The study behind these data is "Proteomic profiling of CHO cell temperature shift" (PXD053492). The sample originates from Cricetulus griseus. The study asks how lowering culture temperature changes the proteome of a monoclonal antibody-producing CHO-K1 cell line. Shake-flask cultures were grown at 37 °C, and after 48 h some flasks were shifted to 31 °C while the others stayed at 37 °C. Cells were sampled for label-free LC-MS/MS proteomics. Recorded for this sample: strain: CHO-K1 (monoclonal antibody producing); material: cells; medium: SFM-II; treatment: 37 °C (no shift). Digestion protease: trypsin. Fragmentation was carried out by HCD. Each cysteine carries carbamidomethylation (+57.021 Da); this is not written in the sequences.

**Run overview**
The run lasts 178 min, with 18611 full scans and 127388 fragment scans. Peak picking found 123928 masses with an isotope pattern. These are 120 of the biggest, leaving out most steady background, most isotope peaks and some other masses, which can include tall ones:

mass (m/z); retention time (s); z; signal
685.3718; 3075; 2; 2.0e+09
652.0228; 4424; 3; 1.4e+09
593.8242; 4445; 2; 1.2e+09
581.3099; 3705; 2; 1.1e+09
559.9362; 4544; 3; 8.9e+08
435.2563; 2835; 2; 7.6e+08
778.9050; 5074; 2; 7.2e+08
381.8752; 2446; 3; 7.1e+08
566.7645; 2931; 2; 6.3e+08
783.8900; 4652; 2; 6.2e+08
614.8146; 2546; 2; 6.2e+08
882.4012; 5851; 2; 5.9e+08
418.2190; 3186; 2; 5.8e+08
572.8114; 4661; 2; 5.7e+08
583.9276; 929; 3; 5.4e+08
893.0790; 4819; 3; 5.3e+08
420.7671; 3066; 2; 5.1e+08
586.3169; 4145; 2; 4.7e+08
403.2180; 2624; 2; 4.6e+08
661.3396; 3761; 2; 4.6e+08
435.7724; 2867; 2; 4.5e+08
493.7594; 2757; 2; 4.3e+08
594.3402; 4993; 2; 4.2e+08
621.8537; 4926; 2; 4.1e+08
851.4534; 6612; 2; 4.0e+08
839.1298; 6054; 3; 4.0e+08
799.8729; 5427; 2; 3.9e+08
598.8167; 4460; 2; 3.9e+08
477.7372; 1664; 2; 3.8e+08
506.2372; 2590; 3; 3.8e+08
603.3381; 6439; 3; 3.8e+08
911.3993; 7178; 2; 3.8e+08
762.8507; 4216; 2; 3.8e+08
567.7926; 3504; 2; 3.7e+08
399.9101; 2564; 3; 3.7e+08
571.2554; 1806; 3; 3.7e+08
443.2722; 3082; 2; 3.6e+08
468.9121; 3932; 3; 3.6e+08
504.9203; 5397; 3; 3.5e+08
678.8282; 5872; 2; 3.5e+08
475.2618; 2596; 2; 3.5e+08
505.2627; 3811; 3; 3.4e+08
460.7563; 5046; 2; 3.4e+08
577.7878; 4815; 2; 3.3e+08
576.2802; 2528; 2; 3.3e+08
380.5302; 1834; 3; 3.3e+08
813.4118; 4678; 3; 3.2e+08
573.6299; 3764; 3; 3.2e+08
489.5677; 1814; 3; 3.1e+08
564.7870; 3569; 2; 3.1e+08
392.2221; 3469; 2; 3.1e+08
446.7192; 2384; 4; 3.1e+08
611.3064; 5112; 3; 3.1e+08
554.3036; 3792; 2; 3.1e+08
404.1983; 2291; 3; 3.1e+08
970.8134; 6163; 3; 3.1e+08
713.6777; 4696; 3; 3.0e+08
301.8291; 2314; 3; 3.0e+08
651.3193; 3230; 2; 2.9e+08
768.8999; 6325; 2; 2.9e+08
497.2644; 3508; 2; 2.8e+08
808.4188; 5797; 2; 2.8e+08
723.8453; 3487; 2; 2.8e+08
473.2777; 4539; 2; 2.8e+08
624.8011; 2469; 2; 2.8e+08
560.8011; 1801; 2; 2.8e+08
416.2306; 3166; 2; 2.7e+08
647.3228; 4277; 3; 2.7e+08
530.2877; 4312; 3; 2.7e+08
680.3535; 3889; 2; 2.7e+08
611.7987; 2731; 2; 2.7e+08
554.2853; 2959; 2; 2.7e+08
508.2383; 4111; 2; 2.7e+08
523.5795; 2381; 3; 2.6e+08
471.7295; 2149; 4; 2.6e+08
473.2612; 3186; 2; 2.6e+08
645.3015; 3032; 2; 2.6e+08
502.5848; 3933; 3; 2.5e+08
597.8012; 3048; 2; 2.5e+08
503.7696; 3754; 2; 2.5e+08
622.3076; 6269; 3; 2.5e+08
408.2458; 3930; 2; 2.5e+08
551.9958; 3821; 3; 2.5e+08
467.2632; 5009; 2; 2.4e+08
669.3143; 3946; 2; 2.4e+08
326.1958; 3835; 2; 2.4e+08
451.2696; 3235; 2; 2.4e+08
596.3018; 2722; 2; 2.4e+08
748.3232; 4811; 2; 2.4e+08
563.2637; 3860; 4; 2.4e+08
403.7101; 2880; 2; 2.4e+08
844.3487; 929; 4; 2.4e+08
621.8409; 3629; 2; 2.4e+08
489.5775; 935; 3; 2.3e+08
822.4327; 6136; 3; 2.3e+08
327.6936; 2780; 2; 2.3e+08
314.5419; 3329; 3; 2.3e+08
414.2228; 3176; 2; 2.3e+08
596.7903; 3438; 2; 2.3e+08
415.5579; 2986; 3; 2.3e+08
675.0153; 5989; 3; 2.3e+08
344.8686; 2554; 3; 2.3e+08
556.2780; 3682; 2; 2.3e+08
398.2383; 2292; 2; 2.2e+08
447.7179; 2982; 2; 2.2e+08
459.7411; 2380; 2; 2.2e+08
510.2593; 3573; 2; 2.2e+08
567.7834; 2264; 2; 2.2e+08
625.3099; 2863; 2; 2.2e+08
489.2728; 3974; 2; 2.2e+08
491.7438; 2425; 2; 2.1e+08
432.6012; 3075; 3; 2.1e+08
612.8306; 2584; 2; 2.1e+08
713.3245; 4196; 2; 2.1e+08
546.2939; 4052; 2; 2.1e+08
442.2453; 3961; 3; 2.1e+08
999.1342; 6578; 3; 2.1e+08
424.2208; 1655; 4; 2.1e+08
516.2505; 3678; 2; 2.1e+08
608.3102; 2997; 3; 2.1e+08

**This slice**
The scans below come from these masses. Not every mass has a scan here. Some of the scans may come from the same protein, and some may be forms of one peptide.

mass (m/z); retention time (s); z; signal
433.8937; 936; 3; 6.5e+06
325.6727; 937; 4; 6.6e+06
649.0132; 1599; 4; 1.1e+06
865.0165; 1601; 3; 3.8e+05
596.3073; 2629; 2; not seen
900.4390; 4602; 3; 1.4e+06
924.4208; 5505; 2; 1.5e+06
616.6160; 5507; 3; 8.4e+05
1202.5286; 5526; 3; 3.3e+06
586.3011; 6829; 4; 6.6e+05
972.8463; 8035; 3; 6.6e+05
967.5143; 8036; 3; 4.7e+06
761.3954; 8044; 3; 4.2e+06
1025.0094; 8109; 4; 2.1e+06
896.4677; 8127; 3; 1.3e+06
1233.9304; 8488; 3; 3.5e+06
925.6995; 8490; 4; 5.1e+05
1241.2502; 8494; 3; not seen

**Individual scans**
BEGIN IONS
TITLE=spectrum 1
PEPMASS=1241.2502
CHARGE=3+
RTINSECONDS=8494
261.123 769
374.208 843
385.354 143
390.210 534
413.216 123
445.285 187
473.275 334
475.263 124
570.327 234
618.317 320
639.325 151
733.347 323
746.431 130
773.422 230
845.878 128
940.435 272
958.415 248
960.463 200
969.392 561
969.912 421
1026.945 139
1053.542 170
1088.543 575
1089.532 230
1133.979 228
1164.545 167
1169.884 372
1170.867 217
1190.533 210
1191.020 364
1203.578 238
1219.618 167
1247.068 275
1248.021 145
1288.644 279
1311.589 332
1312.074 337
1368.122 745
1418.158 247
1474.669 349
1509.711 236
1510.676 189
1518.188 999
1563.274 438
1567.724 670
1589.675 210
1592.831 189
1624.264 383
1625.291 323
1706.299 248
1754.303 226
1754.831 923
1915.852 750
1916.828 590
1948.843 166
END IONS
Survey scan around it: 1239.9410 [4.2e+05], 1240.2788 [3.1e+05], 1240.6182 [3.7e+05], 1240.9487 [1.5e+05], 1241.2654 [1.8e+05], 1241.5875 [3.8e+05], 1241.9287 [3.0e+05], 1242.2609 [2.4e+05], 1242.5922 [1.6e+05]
ID: TLPYLVSNVIELLDVDPNDQEEDGANIDLDSQR + a sodium ion in place of a proton (+21.982 Da) (site open)
Estimated probability: 90%
Competing matches: none close
Protein: Proteasome (prosome, macropain) 26S subunit, ATPase 3 (Psmc3, A0A8C2QDK8)
Peak labels:
- internal PY, 261.12
- internal LPY, 374.21
- y3, 390.21
- internal PYLV, 473.28
- b4, 475.26
- b5-H2O, 570.33
- y5, 618.32
- y6, 733.35
- y17++, 958.42
- y8, 960.46
- y10, 1088.54
- y20++, 1133.98
- y31+++, 1169.88
- y21++, 1190.53
- y11, 1203.58
- y22++, 1247.07
- y23++, 1311.59
- y24++, 1368.12
- y26++, 1474.67
- y27++, 1518.19
- y28++, 1567.72
- y14, 1589.68
- b14, 1592.83
- y29++, 1624.26
- y31++, 1754.30
- y17, 1915.85

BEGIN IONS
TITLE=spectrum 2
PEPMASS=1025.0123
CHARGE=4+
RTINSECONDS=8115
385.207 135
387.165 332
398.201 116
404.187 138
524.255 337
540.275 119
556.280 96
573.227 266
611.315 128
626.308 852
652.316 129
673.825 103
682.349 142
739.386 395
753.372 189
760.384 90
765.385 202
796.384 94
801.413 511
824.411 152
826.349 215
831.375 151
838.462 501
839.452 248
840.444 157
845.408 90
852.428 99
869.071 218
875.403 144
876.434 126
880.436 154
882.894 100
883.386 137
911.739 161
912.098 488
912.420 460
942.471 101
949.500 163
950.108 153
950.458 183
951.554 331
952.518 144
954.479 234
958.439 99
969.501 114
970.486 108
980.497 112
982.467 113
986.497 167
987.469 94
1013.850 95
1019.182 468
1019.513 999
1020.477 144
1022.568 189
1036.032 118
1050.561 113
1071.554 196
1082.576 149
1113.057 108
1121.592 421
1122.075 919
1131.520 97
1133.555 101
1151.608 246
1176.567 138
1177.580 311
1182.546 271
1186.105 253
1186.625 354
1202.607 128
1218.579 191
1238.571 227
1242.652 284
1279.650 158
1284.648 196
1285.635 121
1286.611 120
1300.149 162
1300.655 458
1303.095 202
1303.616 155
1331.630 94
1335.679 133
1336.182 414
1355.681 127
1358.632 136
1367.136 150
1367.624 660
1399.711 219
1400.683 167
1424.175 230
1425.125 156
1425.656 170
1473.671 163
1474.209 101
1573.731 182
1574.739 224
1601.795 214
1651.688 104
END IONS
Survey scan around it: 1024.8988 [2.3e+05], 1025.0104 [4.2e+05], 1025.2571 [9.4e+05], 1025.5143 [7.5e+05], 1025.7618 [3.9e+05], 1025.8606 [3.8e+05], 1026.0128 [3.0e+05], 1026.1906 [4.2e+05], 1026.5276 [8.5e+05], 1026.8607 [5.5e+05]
ID: AMEVDERPTEQYSDIGGLDKQIQELVEAIVLPMNHK as its M+1 isotope
Estimated probability: 50%
Competing matches: AMEVDERPTEQYSDIGGLDKQ(deam)IQELVEAIVLPMNHK (25%); AMEVDERPTEQYSDIGGLDKQIQ(deam)ELVEAIVLPMNHK (15%); none of these (10%)
Protein: Proteasome (prosome, macropain) 26S subunit, ATPase 3 (Psmc3, A0A8C2QDK8)
Peak labels under the best match:
- y5, 626.31
- y6, 739.39
- b14++, 826.35
- b7, 831.38
- y7, 838.46
- b15++, 882.89
- y8, 951.55
- b26+++, 982.47
- y9, 1022.57
- y10, 1151.61
- b22++, 1238.57
- b24-NH3++, 1358.63
- b24++, 1367.14
- b14, 1651.69

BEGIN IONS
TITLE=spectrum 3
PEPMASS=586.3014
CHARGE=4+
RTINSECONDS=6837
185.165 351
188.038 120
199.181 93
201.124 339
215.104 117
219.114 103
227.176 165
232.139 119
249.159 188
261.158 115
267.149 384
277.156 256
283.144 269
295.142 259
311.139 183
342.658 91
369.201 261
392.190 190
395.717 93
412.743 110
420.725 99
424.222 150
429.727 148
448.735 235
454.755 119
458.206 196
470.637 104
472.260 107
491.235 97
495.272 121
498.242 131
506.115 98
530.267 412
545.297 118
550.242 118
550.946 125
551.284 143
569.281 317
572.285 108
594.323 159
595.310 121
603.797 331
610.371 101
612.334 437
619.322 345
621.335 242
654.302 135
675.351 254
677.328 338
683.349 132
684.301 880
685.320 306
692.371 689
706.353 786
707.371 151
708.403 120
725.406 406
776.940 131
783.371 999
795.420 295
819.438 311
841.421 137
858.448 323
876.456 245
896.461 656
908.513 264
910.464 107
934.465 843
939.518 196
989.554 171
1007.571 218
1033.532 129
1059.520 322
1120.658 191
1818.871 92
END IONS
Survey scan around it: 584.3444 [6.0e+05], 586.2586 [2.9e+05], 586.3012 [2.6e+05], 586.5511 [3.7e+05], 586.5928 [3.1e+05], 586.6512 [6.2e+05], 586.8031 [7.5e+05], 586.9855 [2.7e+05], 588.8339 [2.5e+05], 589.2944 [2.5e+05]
ID: QLHELAPSIFFYLVDAEHGR
Estimated probability: 99%
Competing matches: none close
Protein: ER membrane protein complex subunit 1 (LOC100764102, A0A9J7FF31)
Peak labels:
- internal SI, 201.12
- internal VD, 215.10
- y2, 232.14
- internal YL-CO, 249.16
- internal IF, 261.16
- internal FF-CO, 267.15
- internal YL, 277.16
- internal FY-CO, 283.14
- internal FF, 295.14
- internal FY, 311.14
- y6++, 342.66
- y3, 369.20
- y7++, 392.19
- internal FYL, 424.22
- b8-H2O++, 429.73
- y8++, 448.74
- internal FFY, 458.21
- b9++, 495.27
- y4, 498.24
- y9++, 530.27
- y14+++, 550.95
- y14+++ iso1, 551.28
- y5, 569.28
- y10++, 603.80
- b5, 621.34
- b6-NH3, 675.35
- y11++, 677.33
- y6, 684.30
- b6, 692.37
- y7, 783.37
- b8-H2O, 858.45
- b8, 876.46
- y8, 896.46
- b9, 989.55
- y9, 1059.52

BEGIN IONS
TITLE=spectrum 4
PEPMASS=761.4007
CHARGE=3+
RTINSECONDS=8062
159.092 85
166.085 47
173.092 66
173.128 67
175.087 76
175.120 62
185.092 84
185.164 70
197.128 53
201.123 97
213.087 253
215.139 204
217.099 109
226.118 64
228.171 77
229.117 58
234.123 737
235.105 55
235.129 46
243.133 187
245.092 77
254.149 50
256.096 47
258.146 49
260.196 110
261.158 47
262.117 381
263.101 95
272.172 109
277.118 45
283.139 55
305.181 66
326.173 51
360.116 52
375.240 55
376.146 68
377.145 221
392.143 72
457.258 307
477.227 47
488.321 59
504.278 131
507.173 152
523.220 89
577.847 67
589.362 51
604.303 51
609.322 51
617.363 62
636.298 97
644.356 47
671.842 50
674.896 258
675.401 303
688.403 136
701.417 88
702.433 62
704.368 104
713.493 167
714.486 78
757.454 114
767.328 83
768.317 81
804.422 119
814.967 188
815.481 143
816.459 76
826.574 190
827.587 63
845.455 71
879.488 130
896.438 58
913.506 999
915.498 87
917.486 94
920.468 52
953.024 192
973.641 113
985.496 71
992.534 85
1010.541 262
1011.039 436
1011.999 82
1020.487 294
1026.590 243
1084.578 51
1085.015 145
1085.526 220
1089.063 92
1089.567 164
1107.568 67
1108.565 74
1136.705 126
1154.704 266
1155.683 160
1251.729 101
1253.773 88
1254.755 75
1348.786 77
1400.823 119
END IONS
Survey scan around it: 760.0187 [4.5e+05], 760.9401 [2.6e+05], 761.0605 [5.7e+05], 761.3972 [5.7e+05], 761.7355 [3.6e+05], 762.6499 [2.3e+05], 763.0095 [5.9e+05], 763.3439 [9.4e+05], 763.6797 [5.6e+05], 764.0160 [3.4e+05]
ID: NFDFEDIFVKIPQAIAQASK as its M+1 isotope
Estimated probability: 99%
Competing matches: none close
Protein: NADH dehydrogenase [ubiquinone] 1 alpha subcomplex subunit 9, mitochondrial (Ndufa9, G3GUK6)
Peak labels:
- a2, 234.12
- b2-NH3, 245.09
- b2, 262.12
- y3, 305.18
- b3-NH3, 360.12
- internal FVK, 375.24
- b3, 377.15
- internal DFE, 392.14
- y9++, 457.26
- internal IFVK, 488.32
- y5, 504.28
- internal DFED, 507.17
- y11++, 577.85
- y6, 617.36
- y7, 688.40
- y14++, 757.45
- y15++, 814.97
- y8, 816.46
- y16++, 879.49
- y9, 913.51
- y17++, 953.02
- y18++, 1010.54
- y18++ iso1, 1011.04
- y10, 1026.59
- y11, 1154.70
- y12, 1253.77
- y13, 1400.82

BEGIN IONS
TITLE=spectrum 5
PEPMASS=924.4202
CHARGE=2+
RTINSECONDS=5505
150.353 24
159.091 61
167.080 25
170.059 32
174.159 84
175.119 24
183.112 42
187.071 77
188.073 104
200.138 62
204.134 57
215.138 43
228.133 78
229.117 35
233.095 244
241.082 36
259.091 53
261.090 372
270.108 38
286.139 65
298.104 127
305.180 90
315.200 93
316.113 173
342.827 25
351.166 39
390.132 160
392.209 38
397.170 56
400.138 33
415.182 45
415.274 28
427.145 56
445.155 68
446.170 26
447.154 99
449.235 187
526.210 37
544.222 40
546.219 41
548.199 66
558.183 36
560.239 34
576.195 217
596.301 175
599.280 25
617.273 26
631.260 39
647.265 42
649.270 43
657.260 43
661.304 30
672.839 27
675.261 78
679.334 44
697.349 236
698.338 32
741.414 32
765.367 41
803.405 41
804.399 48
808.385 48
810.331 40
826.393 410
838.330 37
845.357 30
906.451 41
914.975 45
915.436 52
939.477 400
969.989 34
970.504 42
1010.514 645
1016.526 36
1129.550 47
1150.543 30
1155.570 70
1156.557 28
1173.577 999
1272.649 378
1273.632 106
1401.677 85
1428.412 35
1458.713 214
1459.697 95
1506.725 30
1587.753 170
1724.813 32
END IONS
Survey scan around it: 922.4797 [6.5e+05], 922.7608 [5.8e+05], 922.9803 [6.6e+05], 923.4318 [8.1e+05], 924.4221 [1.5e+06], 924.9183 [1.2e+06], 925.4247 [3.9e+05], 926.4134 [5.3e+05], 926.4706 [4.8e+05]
ID: MEEGEVYAIETFGSTGK
Estimated probability: 99%
Competing matches: none close
Protein: Methionine aminopeptidase 2 (Metap2, G3HBJ9)
Peak labels:
- internal EG, 187.07
- y2, 204.13
- internal EV, 229.12
- a2, 233.10
- internal EE-H2O, 241.08
- internal EE, 259.09
- b2, 261.09
- internal GEV, 286.14
- internal EEG-H2O, 298.10
- y3, 305.18
- internal EEG, 316.11
- b3, 390.13
- y4, 392.21
- internal EGEV, 415.18
- internal EEGE, 445.16
- b4, 447.15
- y5, 449.24
- a5, 548.20
- b5-H2O, 558.18
- b5, 576.20
- y6, 596.30
- a6, 647.27
- b6-H2O, 657.26
- b6, 675.26
- y7-H2O, 679.33
- y7, 697.35
- y8-H2O, 808.39
- a7, 810.33
- y8, 826.39
- b7, 838.33
- y9, 939.48
- y10, 1010.51
- y11-H2O, 1155.57
- y11-NH3, 1156.56
- y11, 1173.58
- y12, 1272.65
- y13, 1401.68
- y14, 1458.71
- y15, 1587.75

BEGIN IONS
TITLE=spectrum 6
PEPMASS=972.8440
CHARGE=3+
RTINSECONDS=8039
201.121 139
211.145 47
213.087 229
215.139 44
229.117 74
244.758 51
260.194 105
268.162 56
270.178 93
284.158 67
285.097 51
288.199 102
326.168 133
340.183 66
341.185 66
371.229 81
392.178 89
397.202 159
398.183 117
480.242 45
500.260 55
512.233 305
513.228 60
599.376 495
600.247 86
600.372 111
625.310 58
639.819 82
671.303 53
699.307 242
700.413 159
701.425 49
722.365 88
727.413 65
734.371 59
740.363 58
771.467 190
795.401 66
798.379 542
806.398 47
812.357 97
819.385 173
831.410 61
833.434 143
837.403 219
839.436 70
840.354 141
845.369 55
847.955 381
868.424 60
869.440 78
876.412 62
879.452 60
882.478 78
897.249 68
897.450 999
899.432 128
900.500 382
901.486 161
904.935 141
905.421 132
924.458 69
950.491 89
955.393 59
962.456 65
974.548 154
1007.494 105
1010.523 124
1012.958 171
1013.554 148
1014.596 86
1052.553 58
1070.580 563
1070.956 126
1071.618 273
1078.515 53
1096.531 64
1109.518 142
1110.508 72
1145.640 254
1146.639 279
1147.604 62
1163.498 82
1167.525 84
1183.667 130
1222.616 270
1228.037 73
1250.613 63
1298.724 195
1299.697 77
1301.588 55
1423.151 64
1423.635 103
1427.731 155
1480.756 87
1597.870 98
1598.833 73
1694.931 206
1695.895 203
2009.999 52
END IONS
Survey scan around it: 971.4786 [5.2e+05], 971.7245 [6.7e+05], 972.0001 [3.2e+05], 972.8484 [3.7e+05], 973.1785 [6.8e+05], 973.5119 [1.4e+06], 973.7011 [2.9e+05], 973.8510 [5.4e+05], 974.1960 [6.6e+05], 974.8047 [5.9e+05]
ID: M(ox)HISDVVVPDLPGLEDLGIEATPLELK
Estimated probability: 99%
Competing matches: none close
Protein: NADH dehydrogenase [ubiquinone] 1 alpha subcomplex subunit 9, mitochondrial (Ndufa9, G3GUK6)
Peak labels:
- y2, 260.19
- internal LPG, 268.16
- b2, 285.10
- internal PDL, 326.17
- internal PLE, 340.18
- y3-H2O, 371.23
- b3, 398.18
- internal PDLPG, 480.24
- internal PGLED, 512.23
- y5, 599.38
- b5, 600.25
- b6, 699.31
- y6, 700.41
- y7, 771.47
- b7, 798.38
- y16-NH3++, 839.44
- y16++, 847.96
- b8-H2O, 879.45
- y8-H2O, 882.48
- b8, 897.45
- y8, 900.50
- b10, 1109.52
- b11, 1222.62
- y12, 1298.72
- y15, 1597.87
- y16, 1694.93

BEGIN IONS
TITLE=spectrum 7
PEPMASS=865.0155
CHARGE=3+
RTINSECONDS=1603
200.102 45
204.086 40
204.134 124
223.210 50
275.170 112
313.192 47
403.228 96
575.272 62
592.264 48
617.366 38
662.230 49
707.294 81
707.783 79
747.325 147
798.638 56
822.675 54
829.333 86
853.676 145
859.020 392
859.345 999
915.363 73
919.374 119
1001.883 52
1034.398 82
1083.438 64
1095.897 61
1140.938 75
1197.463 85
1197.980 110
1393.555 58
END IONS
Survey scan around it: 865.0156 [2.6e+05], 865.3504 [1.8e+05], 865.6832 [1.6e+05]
ID: QALDEKERDDDDEDGDGDGDGAAGK
Estimated probability: 90%
Competing matches: none close
Protein: Methionine aminopeptidase 2 (Metap2, G3HBJ9)
Peak labels:
- b2, 200.10
- y2, 204.13
- y3, 275.17
- b3, 313.19
- y5, 403.23
- y7, 575.27
- b10-NH3++, 592.26
- b12-NH3++, 707.29
- y9, 747.33
- b14-NH3++, 829.33
- precursor-H2O+++, 859.02
- precursor-NH3+++, 859.35
- b16-NH3++, 915.36
- y11, 919.37
- y12, 1034.40
- y21++, 1083.44
- b20++, 1095.90
- y22++, 1140.94
- y23++, 1197.46

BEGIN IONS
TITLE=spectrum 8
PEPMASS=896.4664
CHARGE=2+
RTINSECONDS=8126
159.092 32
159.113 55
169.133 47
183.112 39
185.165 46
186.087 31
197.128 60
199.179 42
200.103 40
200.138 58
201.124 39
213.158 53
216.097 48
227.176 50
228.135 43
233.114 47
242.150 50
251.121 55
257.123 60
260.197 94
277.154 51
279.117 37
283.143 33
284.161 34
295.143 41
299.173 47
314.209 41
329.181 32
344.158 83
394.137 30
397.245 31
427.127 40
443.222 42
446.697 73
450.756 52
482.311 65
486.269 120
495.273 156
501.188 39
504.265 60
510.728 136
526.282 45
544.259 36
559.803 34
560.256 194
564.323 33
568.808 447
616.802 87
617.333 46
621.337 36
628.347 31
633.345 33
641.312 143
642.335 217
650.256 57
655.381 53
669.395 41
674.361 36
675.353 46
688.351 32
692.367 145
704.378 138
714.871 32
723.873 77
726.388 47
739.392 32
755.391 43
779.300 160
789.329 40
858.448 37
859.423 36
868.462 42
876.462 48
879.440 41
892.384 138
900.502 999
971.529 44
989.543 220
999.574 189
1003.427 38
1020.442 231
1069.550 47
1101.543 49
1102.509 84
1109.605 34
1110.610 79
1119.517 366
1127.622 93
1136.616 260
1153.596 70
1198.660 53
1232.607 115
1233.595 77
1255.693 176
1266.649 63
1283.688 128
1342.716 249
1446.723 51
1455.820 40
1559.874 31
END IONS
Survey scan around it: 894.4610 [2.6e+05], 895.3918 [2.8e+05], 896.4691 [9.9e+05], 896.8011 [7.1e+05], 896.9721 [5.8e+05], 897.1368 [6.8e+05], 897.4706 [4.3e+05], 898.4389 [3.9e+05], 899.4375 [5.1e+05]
Against scan 3, the neutral mass is about 550.26 Da lighter. Shared peaks include that scan's b5, b6, b8, b9 and b9++. Shifted by that mass: that scan's y7 to 233.11 (y2 here).
ID: QLHELAPSIFFYLVD
Estimated probability: 98%
Competing matches: none close
Protein: ER membrane protein complex subunit 1 (LOC100764102, A0A9J7FF31)
Peak labels:
- y2, 233.11
- b2, 242.15
- b9-H2O++, 486.27
- b9++, 495.27
- b10-H2O++, 559.80
- b10++, 568.81
- b5, 621.34
- b11-H2O++, 633.35
- b11++, 642.34
- b6-H2O, 674.36
- b6-NH3, 675.35
- b6, 692.37
- b12-H2O++, 714.87
- b12++, 723.87
- b8-H2O, 858.45
- b8-NH3, 859.42
- b8, 876.46
- b9-H2O, 971.53
- b9, 989.54
- b10, 1136.62
- y10-H2O, 1153.60
- b11-NH3, 1266.65
- b11, 1283.69
- b12, 1446.72

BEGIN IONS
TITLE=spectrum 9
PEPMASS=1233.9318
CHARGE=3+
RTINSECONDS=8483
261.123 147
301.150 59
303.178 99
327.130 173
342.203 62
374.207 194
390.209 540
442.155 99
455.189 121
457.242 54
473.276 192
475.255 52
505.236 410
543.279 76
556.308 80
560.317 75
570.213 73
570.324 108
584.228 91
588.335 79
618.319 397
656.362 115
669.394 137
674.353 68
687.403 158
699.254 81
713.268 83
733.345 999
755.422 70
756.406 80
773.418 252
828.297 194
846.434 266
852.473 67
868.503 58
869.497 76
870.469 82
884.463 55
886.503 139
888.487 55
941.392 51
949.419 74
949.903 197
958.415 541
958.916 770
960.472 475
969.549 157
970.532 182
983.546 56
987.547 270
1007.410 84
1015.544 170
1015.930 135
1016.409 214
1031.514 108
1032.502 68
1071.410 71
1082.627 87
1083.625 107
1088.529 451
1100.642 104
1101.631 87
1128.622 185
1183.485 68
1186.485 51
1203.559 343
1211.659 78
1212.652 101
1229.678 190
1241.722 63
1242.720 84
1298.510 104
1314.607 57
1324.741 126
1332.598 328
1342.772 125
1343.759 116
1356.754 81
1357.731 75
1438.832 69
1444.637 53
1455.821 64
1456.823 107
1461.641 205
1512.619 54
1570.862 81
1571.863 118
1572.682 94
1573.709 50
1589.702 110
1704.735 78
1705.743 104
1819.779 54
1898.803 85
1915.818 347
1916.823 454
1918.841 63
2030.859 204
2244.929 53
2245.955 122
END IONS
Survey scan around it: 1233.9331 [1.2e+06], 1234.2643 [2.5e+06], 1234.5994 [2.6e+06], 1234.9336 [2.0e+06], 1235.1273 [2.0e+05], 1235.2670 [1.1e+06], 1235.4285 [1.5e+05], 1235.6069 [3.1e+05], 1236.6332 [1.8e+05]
Compared with scan 1, the neutral mass is about 21.96 Da lighter. Recurring here: scan 1's y5, y6, y8, y10, y11, y14, y17 and y17++. Shifted by that mass: scan 1's b14 to 1570.86.
ID: TLPYLVSNVIELLDVDPNDQEEDGANIDLDSQR
Estimated probability: 99%
Competing matches: none close
Protein: Proteasome (prosome, macropain) 26S subunit, ATPase 3 (Psmc3, A0A8C2QDK8)
Peak labels:
- internal PY, 261.12
- y5-NH3++, 301.15
- y2, 303.18
- internal DPN, 327.13
- internal VIE, 342.20
- internal LPY, 374.21
- y3, 390.21
- internal DPND, 442.16
- internal PNDQ, 455.19
- b4-H2O, 457.24
- internal PYLV, 473.28
- b4, 475.26
- y4, 505.24
- b5-H2O, 570.32
- internal PNDQE, 584.23
- b5, 588.34
- y5, 618.32
- b6-H2O, 669.39
- internal PYLVSN, 674.35
- b6, 687.40
- internal PNDQEE, 713.27
- y6, 733.35
- y7, 846.43
- b8-H2O, 870.47
- b8, 888.49
- y17-H2O++, 949.42
- y17-NH3++, 949.90
- y17++, 958.42
- y17++ iso1, 958.92
- y8, 960.47
- b9-H2O, 969.55
- b9-NH3, 970.53
- b9, 987.55
- y18-NH3++, 1007.41
- y18++, 1015.93
- y9, 1031.51
- b10-H2O, 1082.63
- b10-H2O iso1, 1083.63
- y10, 1088.53
- b10, 1100.64
- y11, 1203.56
- b11-H2O, 1211.66
- b11-NH3, 1212.65
- b11, 1229.68
- y12-H2O, 1314.61
- b12-H2O, 1324.74
- y12, 1332.60
- b12, 1342.77
- b13-NH3, 1438.83
- y13-NH3, 1444.64
- b13, 1455.82
- b13 iso1, 1456.82
- y13, 1461.64
- b14, 1570.86
- b14 iso1, 1571.86
- y14-NH3, 1572.68
- y14, 1589.70
- y15, 1704.74
- y15 iso1, 1705.74
- y17-NH3, 1898.80
- y17, 1915.82
- y17 iso1, 1916.82
- y18, 2030.86
- y20, 2244.93

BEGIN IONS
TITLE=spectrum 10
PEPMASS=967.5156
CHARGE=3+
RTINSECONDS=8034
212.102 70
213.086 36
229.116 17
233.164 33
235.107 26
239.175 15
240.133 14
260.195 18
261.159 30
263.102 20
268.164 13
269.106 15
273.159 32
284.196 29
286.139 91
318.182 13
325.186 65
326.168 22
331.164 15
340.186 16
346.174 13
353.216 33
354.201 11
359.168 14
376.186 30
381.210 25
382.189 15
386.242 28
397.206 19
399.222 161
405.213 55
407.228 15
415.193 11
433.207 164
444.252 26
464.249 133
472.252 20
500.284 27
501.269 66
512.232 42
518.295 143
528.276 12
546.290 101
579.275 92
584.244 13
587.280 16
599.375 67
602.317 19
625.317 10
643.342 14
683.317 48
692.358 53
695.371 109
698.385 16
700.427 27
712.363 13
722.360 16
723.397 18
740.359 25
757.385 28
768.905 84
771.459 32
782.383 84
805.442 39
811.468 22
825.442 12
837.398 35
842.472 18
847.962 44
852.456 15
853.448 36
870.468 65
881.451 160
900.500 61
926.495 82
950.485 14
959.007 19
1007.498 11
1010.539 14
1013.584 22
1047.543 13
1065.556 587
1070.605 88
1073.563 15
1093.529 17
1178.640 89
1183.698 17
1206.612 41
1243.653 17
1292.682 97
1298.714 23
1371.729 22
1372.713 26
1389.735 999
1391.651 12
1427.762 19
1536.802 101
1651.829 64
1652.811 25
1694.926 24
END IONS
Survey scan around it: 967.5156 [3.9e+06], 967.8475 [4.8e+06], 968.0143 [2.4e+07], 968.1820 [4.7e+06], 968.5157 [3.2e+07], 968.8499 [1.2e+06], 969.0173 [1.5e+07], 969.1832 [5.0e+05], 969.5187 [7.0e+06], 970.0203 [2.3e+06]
Compared with scan 6, the neutral mass is about 15.99 Da lighter. Shared peaks include scan 6's y2, y5, y6, y7, y8, y12, y16 and y16++. Moved by the same mass: that scan's b2 to 269.11, b3 to 382.19, b6 to 683.32, b7 to 782.38, b8 to 881.45.
ID: MHISDVVVPDLPGLEDLGIEATPLELK
Estimated probability: 99%
Competing matches: none close
Protein: NADH dehydrogenase [ubiquinone] 1 alpha subcomplex subunit 9, mitochondrial (Ndufa9, G3GUK6)
Peak labels:
- y2, 260.20
- internal LPG, 268.16
- b2, 269.11
- internal DLG, 286.14
- internal PDL, 326.17
- internal PLE, 340.19
- b3, 382.19
- internal PGLE, 397.21
- internal PGLED, 512.23
- b5, 584.24
- y5, 599.38
- internal PGLEDL, 625.32
- b6, 683.32
- y6, 700.43
- y7, 771.46
- b7, 782.38
- y16++, 847.96
- b8, 881.45
- y8, 900.50
- y19++, 1010.54
- y9, 1013.58
- y10, 1070.61
- b10, 1093.53
- y11, 1183.70
- b11, 1206.61
- y12, 1298.71
- y13, 1427.76
- y16, 1694.93
Likely interfering peptide: LGLDFPNLPYLIDGPYK, 2+, precursor 968.02. Ions: b3 284.20, b4 399.22, y3 407.23, y4 464.25, b5 546.29, y5 579.28, b6 643.34, y6 692.36, b7 757.39, y7 805.44, b8 870.47, y9 1065.56, y10 1178.64, y11 1292.68, y12 1389.74, y13 1536.80, y14 1651.83

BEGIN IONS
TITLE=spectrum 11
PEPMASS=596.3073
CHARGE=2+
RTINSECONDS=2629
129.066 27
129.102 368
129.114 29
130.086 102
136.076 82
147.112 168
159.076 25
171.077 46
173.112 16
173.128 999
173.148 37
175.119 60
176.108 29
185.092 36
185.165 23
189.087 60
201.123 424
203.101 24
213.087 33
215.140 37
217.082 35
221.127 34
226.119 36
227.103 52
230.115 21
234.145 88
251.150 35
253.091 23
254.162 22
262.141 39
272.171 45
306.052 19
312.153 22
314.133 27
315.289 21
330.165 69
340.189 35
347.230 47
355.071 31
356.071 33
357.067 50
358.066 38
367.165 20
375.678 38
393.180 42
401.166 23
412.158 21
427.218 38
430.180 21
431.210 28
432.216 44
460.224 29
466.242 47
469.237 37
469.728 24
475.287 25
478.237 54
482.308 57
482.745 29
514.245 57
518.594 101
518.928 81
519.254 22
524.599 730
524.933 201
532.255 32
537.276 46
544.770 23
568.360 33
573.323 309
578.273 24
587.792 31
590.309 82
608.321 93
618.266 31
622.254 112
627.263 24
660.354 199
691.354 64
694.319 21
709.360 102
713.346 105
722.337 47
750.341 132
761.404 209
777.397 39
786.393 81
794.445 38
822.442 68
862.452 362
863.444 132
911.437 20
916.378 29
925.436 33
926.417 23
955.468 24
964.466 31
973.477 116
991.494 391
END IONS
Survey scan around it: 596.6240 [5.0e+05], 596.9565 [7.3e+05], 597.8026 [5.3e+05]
ID: SLETTSPEISK
Estimated probability: 99%
Competing matches: none close
Protein: Protein SON isoform X2 (Son, A0A9J7JPR0)
Peak labels:
- y1-H2O, 129.10
- y1-NH3, 130.09
- y1, 147.11
- internal TS-H2O, 171.08
- a2, 173.13
- internal SP, 185.09
- internal TS, 189.09
- b2, 201.12
- internal TT, 203.10
- internal PE, 227.10
- y2, 234.15
- b3-H2O, 312.15
- internal SPE, 314.13
- b3, 330.17
- y3, 347.23
- internal SPEI, 427.22
- b4, 431.21
- b5-H2O, 514.25
- b5, 532.26
- y5, 573.32
- precursor-NH3++, 587.79
- y6, 660.35
- y7, 761.40
- y8, 862.45
- y9-H2O, 973.48
- y9, 991.49

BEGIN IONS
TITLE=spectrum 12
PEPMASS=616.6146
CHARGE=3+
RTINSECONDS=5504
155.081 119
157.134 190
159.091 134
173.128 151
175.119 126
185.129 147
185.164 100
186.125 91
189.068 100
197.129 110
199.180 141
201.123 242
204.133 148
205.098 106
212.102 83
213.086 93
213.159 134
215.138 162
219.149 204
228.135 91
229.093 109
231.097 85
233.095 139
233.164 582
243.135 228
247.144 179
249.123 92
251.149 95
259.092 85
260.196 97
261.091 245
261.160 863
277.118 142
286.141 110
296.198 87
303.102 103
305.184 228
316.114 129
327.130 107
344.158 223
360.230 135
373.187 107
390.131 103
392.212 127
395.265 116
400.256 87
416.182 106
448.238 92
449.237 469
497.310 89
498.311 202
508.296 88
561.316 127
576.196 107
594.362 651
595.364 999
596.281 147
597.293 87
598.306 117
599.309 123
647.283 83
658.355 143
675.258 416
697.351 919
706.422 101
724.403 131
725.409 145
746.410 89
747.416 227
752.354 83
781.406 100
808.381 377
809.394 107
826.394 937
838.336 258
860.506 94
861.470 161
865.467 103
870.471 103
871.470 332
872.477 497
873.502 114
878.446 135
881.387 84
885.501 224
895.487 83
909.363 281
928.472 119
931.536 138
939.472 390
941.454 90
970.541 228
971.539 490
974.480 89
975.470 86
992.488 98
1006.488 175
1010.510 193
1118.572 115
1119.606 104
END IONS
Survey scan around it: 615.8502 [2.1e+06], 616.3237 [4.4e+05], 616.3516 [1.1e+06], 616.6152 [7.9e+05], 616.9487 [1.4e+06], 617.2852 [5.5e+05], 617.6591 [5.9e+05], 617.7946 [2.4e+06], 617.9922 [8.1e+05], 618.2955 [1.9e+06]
The same neutral mass as scan 5, at another charge and at about the same time. Recurring here: that scan's y2, y3, y4, y5, y7, y8, y9 and y10.
ID: MEEGEVYAIETFGSTGK
Estimated probability: 99%
Competing matches: none close
Protein: Methionine aminopeptidase 2 (Metap2, G3HBJ9)
Peak labels:
- y2, 204.13
- a2, 233.10
- b2, 261.09
- internal GEV, 286.14
- y3, 305.18
- internal EEG, 316.11
- b3, 390.13
- y4, 392.21
- y5, 449.24
- b5, 576.20
- b6, 675.26
- y7, 697.35
- y8-H2O, 808.38
- y8, 826.39
- b7, 838.34
- b8, 909.36
- y9, 939.47
- y10-H2O, 992.49
- y10, 1010.51
Likely interfering peptide: IFVFEPPPGVK, 2+, precursor 615.35. Ions: b2 261.16, b3 360.23, y4 400.26, y5 497.31, y6 594.36, y8 870.47

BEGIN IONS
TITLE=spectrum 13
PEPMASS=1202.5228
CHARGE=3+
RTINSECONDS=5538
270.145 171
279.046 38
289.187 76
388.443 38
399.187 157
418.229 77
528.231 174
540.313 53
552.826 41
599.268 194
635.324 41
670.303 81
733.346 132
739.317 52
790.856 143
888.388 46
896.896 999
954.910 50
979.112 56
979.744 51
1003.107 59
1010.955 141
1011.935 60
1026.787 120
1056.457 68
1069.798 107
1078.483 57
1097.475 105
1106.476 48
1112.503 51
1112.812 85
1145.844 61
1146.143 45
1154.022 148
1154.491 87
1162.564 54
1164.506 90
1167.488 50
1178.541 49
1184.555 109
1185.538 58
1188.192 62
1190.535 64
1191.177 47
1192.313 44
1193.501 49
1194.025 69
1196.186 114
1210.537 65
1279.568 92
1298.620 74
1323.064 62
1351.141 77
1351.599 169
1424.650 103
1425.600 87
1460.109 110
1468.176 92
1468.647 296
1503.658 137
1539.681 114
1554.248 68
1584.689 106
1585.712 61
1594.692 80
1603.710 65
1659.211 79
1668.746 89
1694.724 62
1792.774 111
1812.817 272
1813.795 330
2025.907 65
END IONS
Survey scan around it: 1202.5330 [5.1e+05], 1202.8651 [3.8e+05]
ID: unassigned

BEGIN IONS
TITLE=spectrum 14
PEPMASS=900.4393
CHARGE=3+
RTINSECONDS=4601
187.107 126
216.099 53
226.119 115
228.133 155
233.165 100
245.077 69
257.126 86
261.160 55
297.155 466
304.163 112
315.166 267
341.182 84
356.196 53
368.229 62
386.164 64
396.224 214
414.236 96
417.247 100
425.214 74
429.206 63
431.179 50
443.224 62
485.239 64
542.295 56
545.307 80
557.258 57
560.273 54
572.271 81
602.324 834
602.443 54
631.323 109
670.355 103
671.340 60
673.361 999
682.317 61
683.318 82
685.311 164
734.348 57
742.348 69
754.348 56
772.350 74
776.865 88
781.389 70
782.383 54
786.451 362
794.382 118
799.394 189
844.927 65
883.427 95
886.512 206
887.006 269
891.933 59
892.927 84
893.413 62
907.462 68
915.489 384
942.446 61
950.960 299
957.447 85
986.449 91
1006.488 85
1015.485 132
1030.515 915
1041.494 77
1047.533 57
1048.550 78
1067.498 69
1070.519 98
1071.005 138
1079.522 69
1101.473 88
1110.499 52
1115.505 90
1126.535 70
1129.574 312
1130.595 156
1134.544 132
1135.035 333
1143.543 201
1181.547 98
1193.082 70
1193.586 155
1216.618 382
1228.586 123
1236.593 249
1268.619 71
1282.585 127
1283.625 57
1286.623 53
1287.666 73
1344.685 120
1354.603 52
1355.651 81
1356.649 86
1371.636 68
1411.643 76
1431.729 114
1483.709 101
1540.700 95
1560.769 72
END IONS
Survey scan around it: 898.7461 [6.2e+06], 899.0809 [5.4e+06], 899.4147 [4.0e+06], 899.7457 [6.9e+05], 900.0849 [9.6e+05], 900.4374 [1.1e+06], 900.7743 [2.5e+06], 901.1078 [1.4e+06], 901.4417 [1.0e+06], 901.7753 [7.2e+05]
ID: GAVSVQQEPDKESGASVDEIAGQLER
Estimated probability: 99%
Competing matches: none close
Protein: a variant or close relative of Methionine aminopeptidase 2 (Metap2, G3HBJ9)
Peak labels:
- internal VS, 187.11
- internal SGA, 216.10
- b3, 228.13
- internal DE, 245.08
- internal QQ, 257.13
- b4-H2O, 297.16
- y2, 304.16
- b4, 315.17
- internal PDK, 341.18
- internal VQQ, 356.20
- b5-H2O, 396.22
- b5, 414.24
- y3, 417.25
- internal SVDE, 431.18
- internal SVQQ, 443.22
- internal VQQE, 485.24
- b6, 542.30
- y4, 545.31
- internal PDKES, 557.26
- y5, 602.32
- b7, 670.36
- y6, 673.36
- b15++, 742.35
- y15-NH3++, 772.35
- b16-H2O++, 776.87
- b8-H2O, 781.39
- b8-NH3, 782.38
- y7, 786.45
- b8, 799.39
- y16++, 844.93
- b18++, 892.93
- y8, 915.49
- y18-NH3++, 942.45
- y18++, 950.96
- b19++, 957.45
- y19-H2O++, 1006.49
- y19++, 1015.49
- y9, 1030.52
- y20-H2O++, 1070.52
- y20-NH3++, 1071.01
- y20++, 1079.52
- y10, 1129.57
- y21-H2O++, 1134.54
- y21-NH3++, 1135.04
- y21++, 1143.54
- y22++, 1193.08
- y22++ iso1, 1193.59
- y11, 1216.62
- y23++, 1236.59
- b12, 1268.62
- y12, 1287.67
- y13, 1344.69
- b13, 1355.65
- b13 iso1, 1356.65
- y14, 1431.73
- b15, 1483.71
- y15, 1560.77

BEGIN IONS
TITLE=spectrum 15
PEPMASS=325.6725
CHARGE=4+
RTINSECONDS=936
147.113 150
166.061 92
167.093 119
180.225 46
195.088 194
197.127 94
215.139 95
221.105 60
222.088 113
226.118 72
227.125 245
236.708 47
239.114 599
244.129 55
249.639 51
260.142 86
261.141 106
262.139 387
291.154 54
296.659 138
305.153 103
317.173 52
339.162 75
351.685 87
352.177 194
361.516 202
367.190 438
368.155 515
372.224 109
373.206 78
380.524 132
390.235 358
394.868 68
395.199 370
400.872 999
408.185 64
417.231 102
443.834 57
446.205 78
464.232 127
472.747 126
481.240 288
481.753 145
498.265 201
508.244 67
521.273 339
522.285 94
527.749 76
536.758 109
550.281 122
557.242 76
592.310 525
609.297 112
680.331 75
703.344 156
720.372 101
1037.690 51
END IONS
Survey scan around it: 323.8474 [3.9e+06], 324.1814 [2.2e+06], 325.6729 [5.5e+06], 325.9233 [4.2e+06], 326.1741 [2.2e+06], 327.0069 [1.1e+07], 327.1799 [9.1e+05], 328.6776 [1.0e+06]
ID: VTHELQAMKDK
Estimated probability: 99%
Competing matches: none close
Protein: Proteasome (prosome, macropain) 26S subunit, ATPase 3 (Psmc3, A0A8C2QDK8)
Peak labels:
- y1, 147.11
- internal TH, 239.11
- y2-H2O, 244.13
- internal MK, 260.14
- y4++, 261.14
- y2, 262.14
- y5++, 296.66
- y6-H2O++, 351.69
- y6-NH3++, 352.18
- y9+++, 367.19
- internal THE, 368.16
- y3-H2O, 372.22
- y3-NH3, 373.21
- y3, 390.24
- y10+++, 400.87
- y7++, 417.23
- internal AMKD, 446.21
- y8-H2O++, 472.75
- internal THEL, 481.24
- y8++, 481.75
- y4, 521.27
- y9++, 550.28
- y5, 592.31
- y6-NH3, 703.34
- y6, 720.37

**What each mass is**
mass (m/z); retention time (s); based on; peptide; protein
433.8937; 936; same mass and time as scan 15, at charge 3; VTHELQAMKDK; Psmc3
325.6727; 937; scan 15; VTHELQAMKDK; Psmc3
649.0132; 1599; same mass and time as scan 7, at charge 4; QALDEKERDDDDEDGDGDGDGAAGK; Metap2
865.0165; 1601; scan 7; QALDEKERDDDDEDGDGDGDGAAGK; Metap2
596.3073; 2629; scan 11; SLETTSPEISK; Son
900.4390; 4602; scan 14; GAVSVQQEPDKESGASVDEIAGQLER; a variant or close relative of Metap2
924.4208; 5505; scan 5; MEEGEVYAIETFGSTGK; Metap2
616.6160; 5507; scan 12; MEEGEVYAIETFGSTGK; Metap2
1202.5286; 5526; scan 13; unknown; -
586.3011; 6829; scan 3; QLHELAPSIFFYLVDAEHGR; ER membrane protein complex subunit 1 (A0A9J7FF31)
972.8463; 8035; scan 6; M(ox)HISDVVVPDLPGLEDLGIEATPLELK; Ndufa9
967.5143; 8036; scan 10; MHISDVVVPDLPGLEDLGIEATPLELK; Ndufa9
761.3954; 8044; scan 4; NFDFEDIFVKIPQAIAQASK as its M+1 isotope; Ndufa9
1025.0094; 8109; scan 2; AMEVDERPTEQYSDIGGLDKQIQELVEAIVLPMNHK as its M+1 isotope (modification uncertain); Psmc3
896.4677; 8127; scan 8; QLHELAPSIFFYLVD; ER membrane protein complex subunit 1 (A0A9J7FF31)
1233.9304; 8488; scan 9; TLPYLVSNVIELLDVDPNDQEEDGANIDLDSQR; Psmc3
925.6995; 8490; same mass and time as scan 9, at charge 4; TLPYLVSNVIELLDVDPNDQEEDGANIDLDSQR; Psmc3
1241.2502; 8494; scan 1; TLPYLVSNVIELLDVDPNDQEEDGANIDLDSQR with a sodium ion in place of a proton (+21.982 Da) (unlocalised); Psmc3

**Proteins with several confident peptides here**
- Scans 1, 2, 9 and 15: 3 peptides of Proteasome (prosome, macropain) 26S subunit, ATPase 3 (Psmc3, A0A8C2QDK8). These scans cover residues 65-75, 88-120 and 177-212 of its 447 residues.
- Scans 3 and 8: 2 peptides of ER membrane protein complex subunit 1 (LOC100764102, A0A9J7FF31). These scans cover residues 673-692 of its 1005 residues.
- Scans 4, 6 and 10: 2 peptides of NADH dehydrogenase [ubiquinone] 1 alpha subcomplex subunit 9, mitochondrial (Ndufa9, G3GUK6). These scans cover residues 138-157 and 322-348 of its 377 residues.
- Scans 5, 7, 12 and 14: 3 peptides of Methionine aminopeptidase 2 (Metap2, G3HBJ9) or of its close relatives.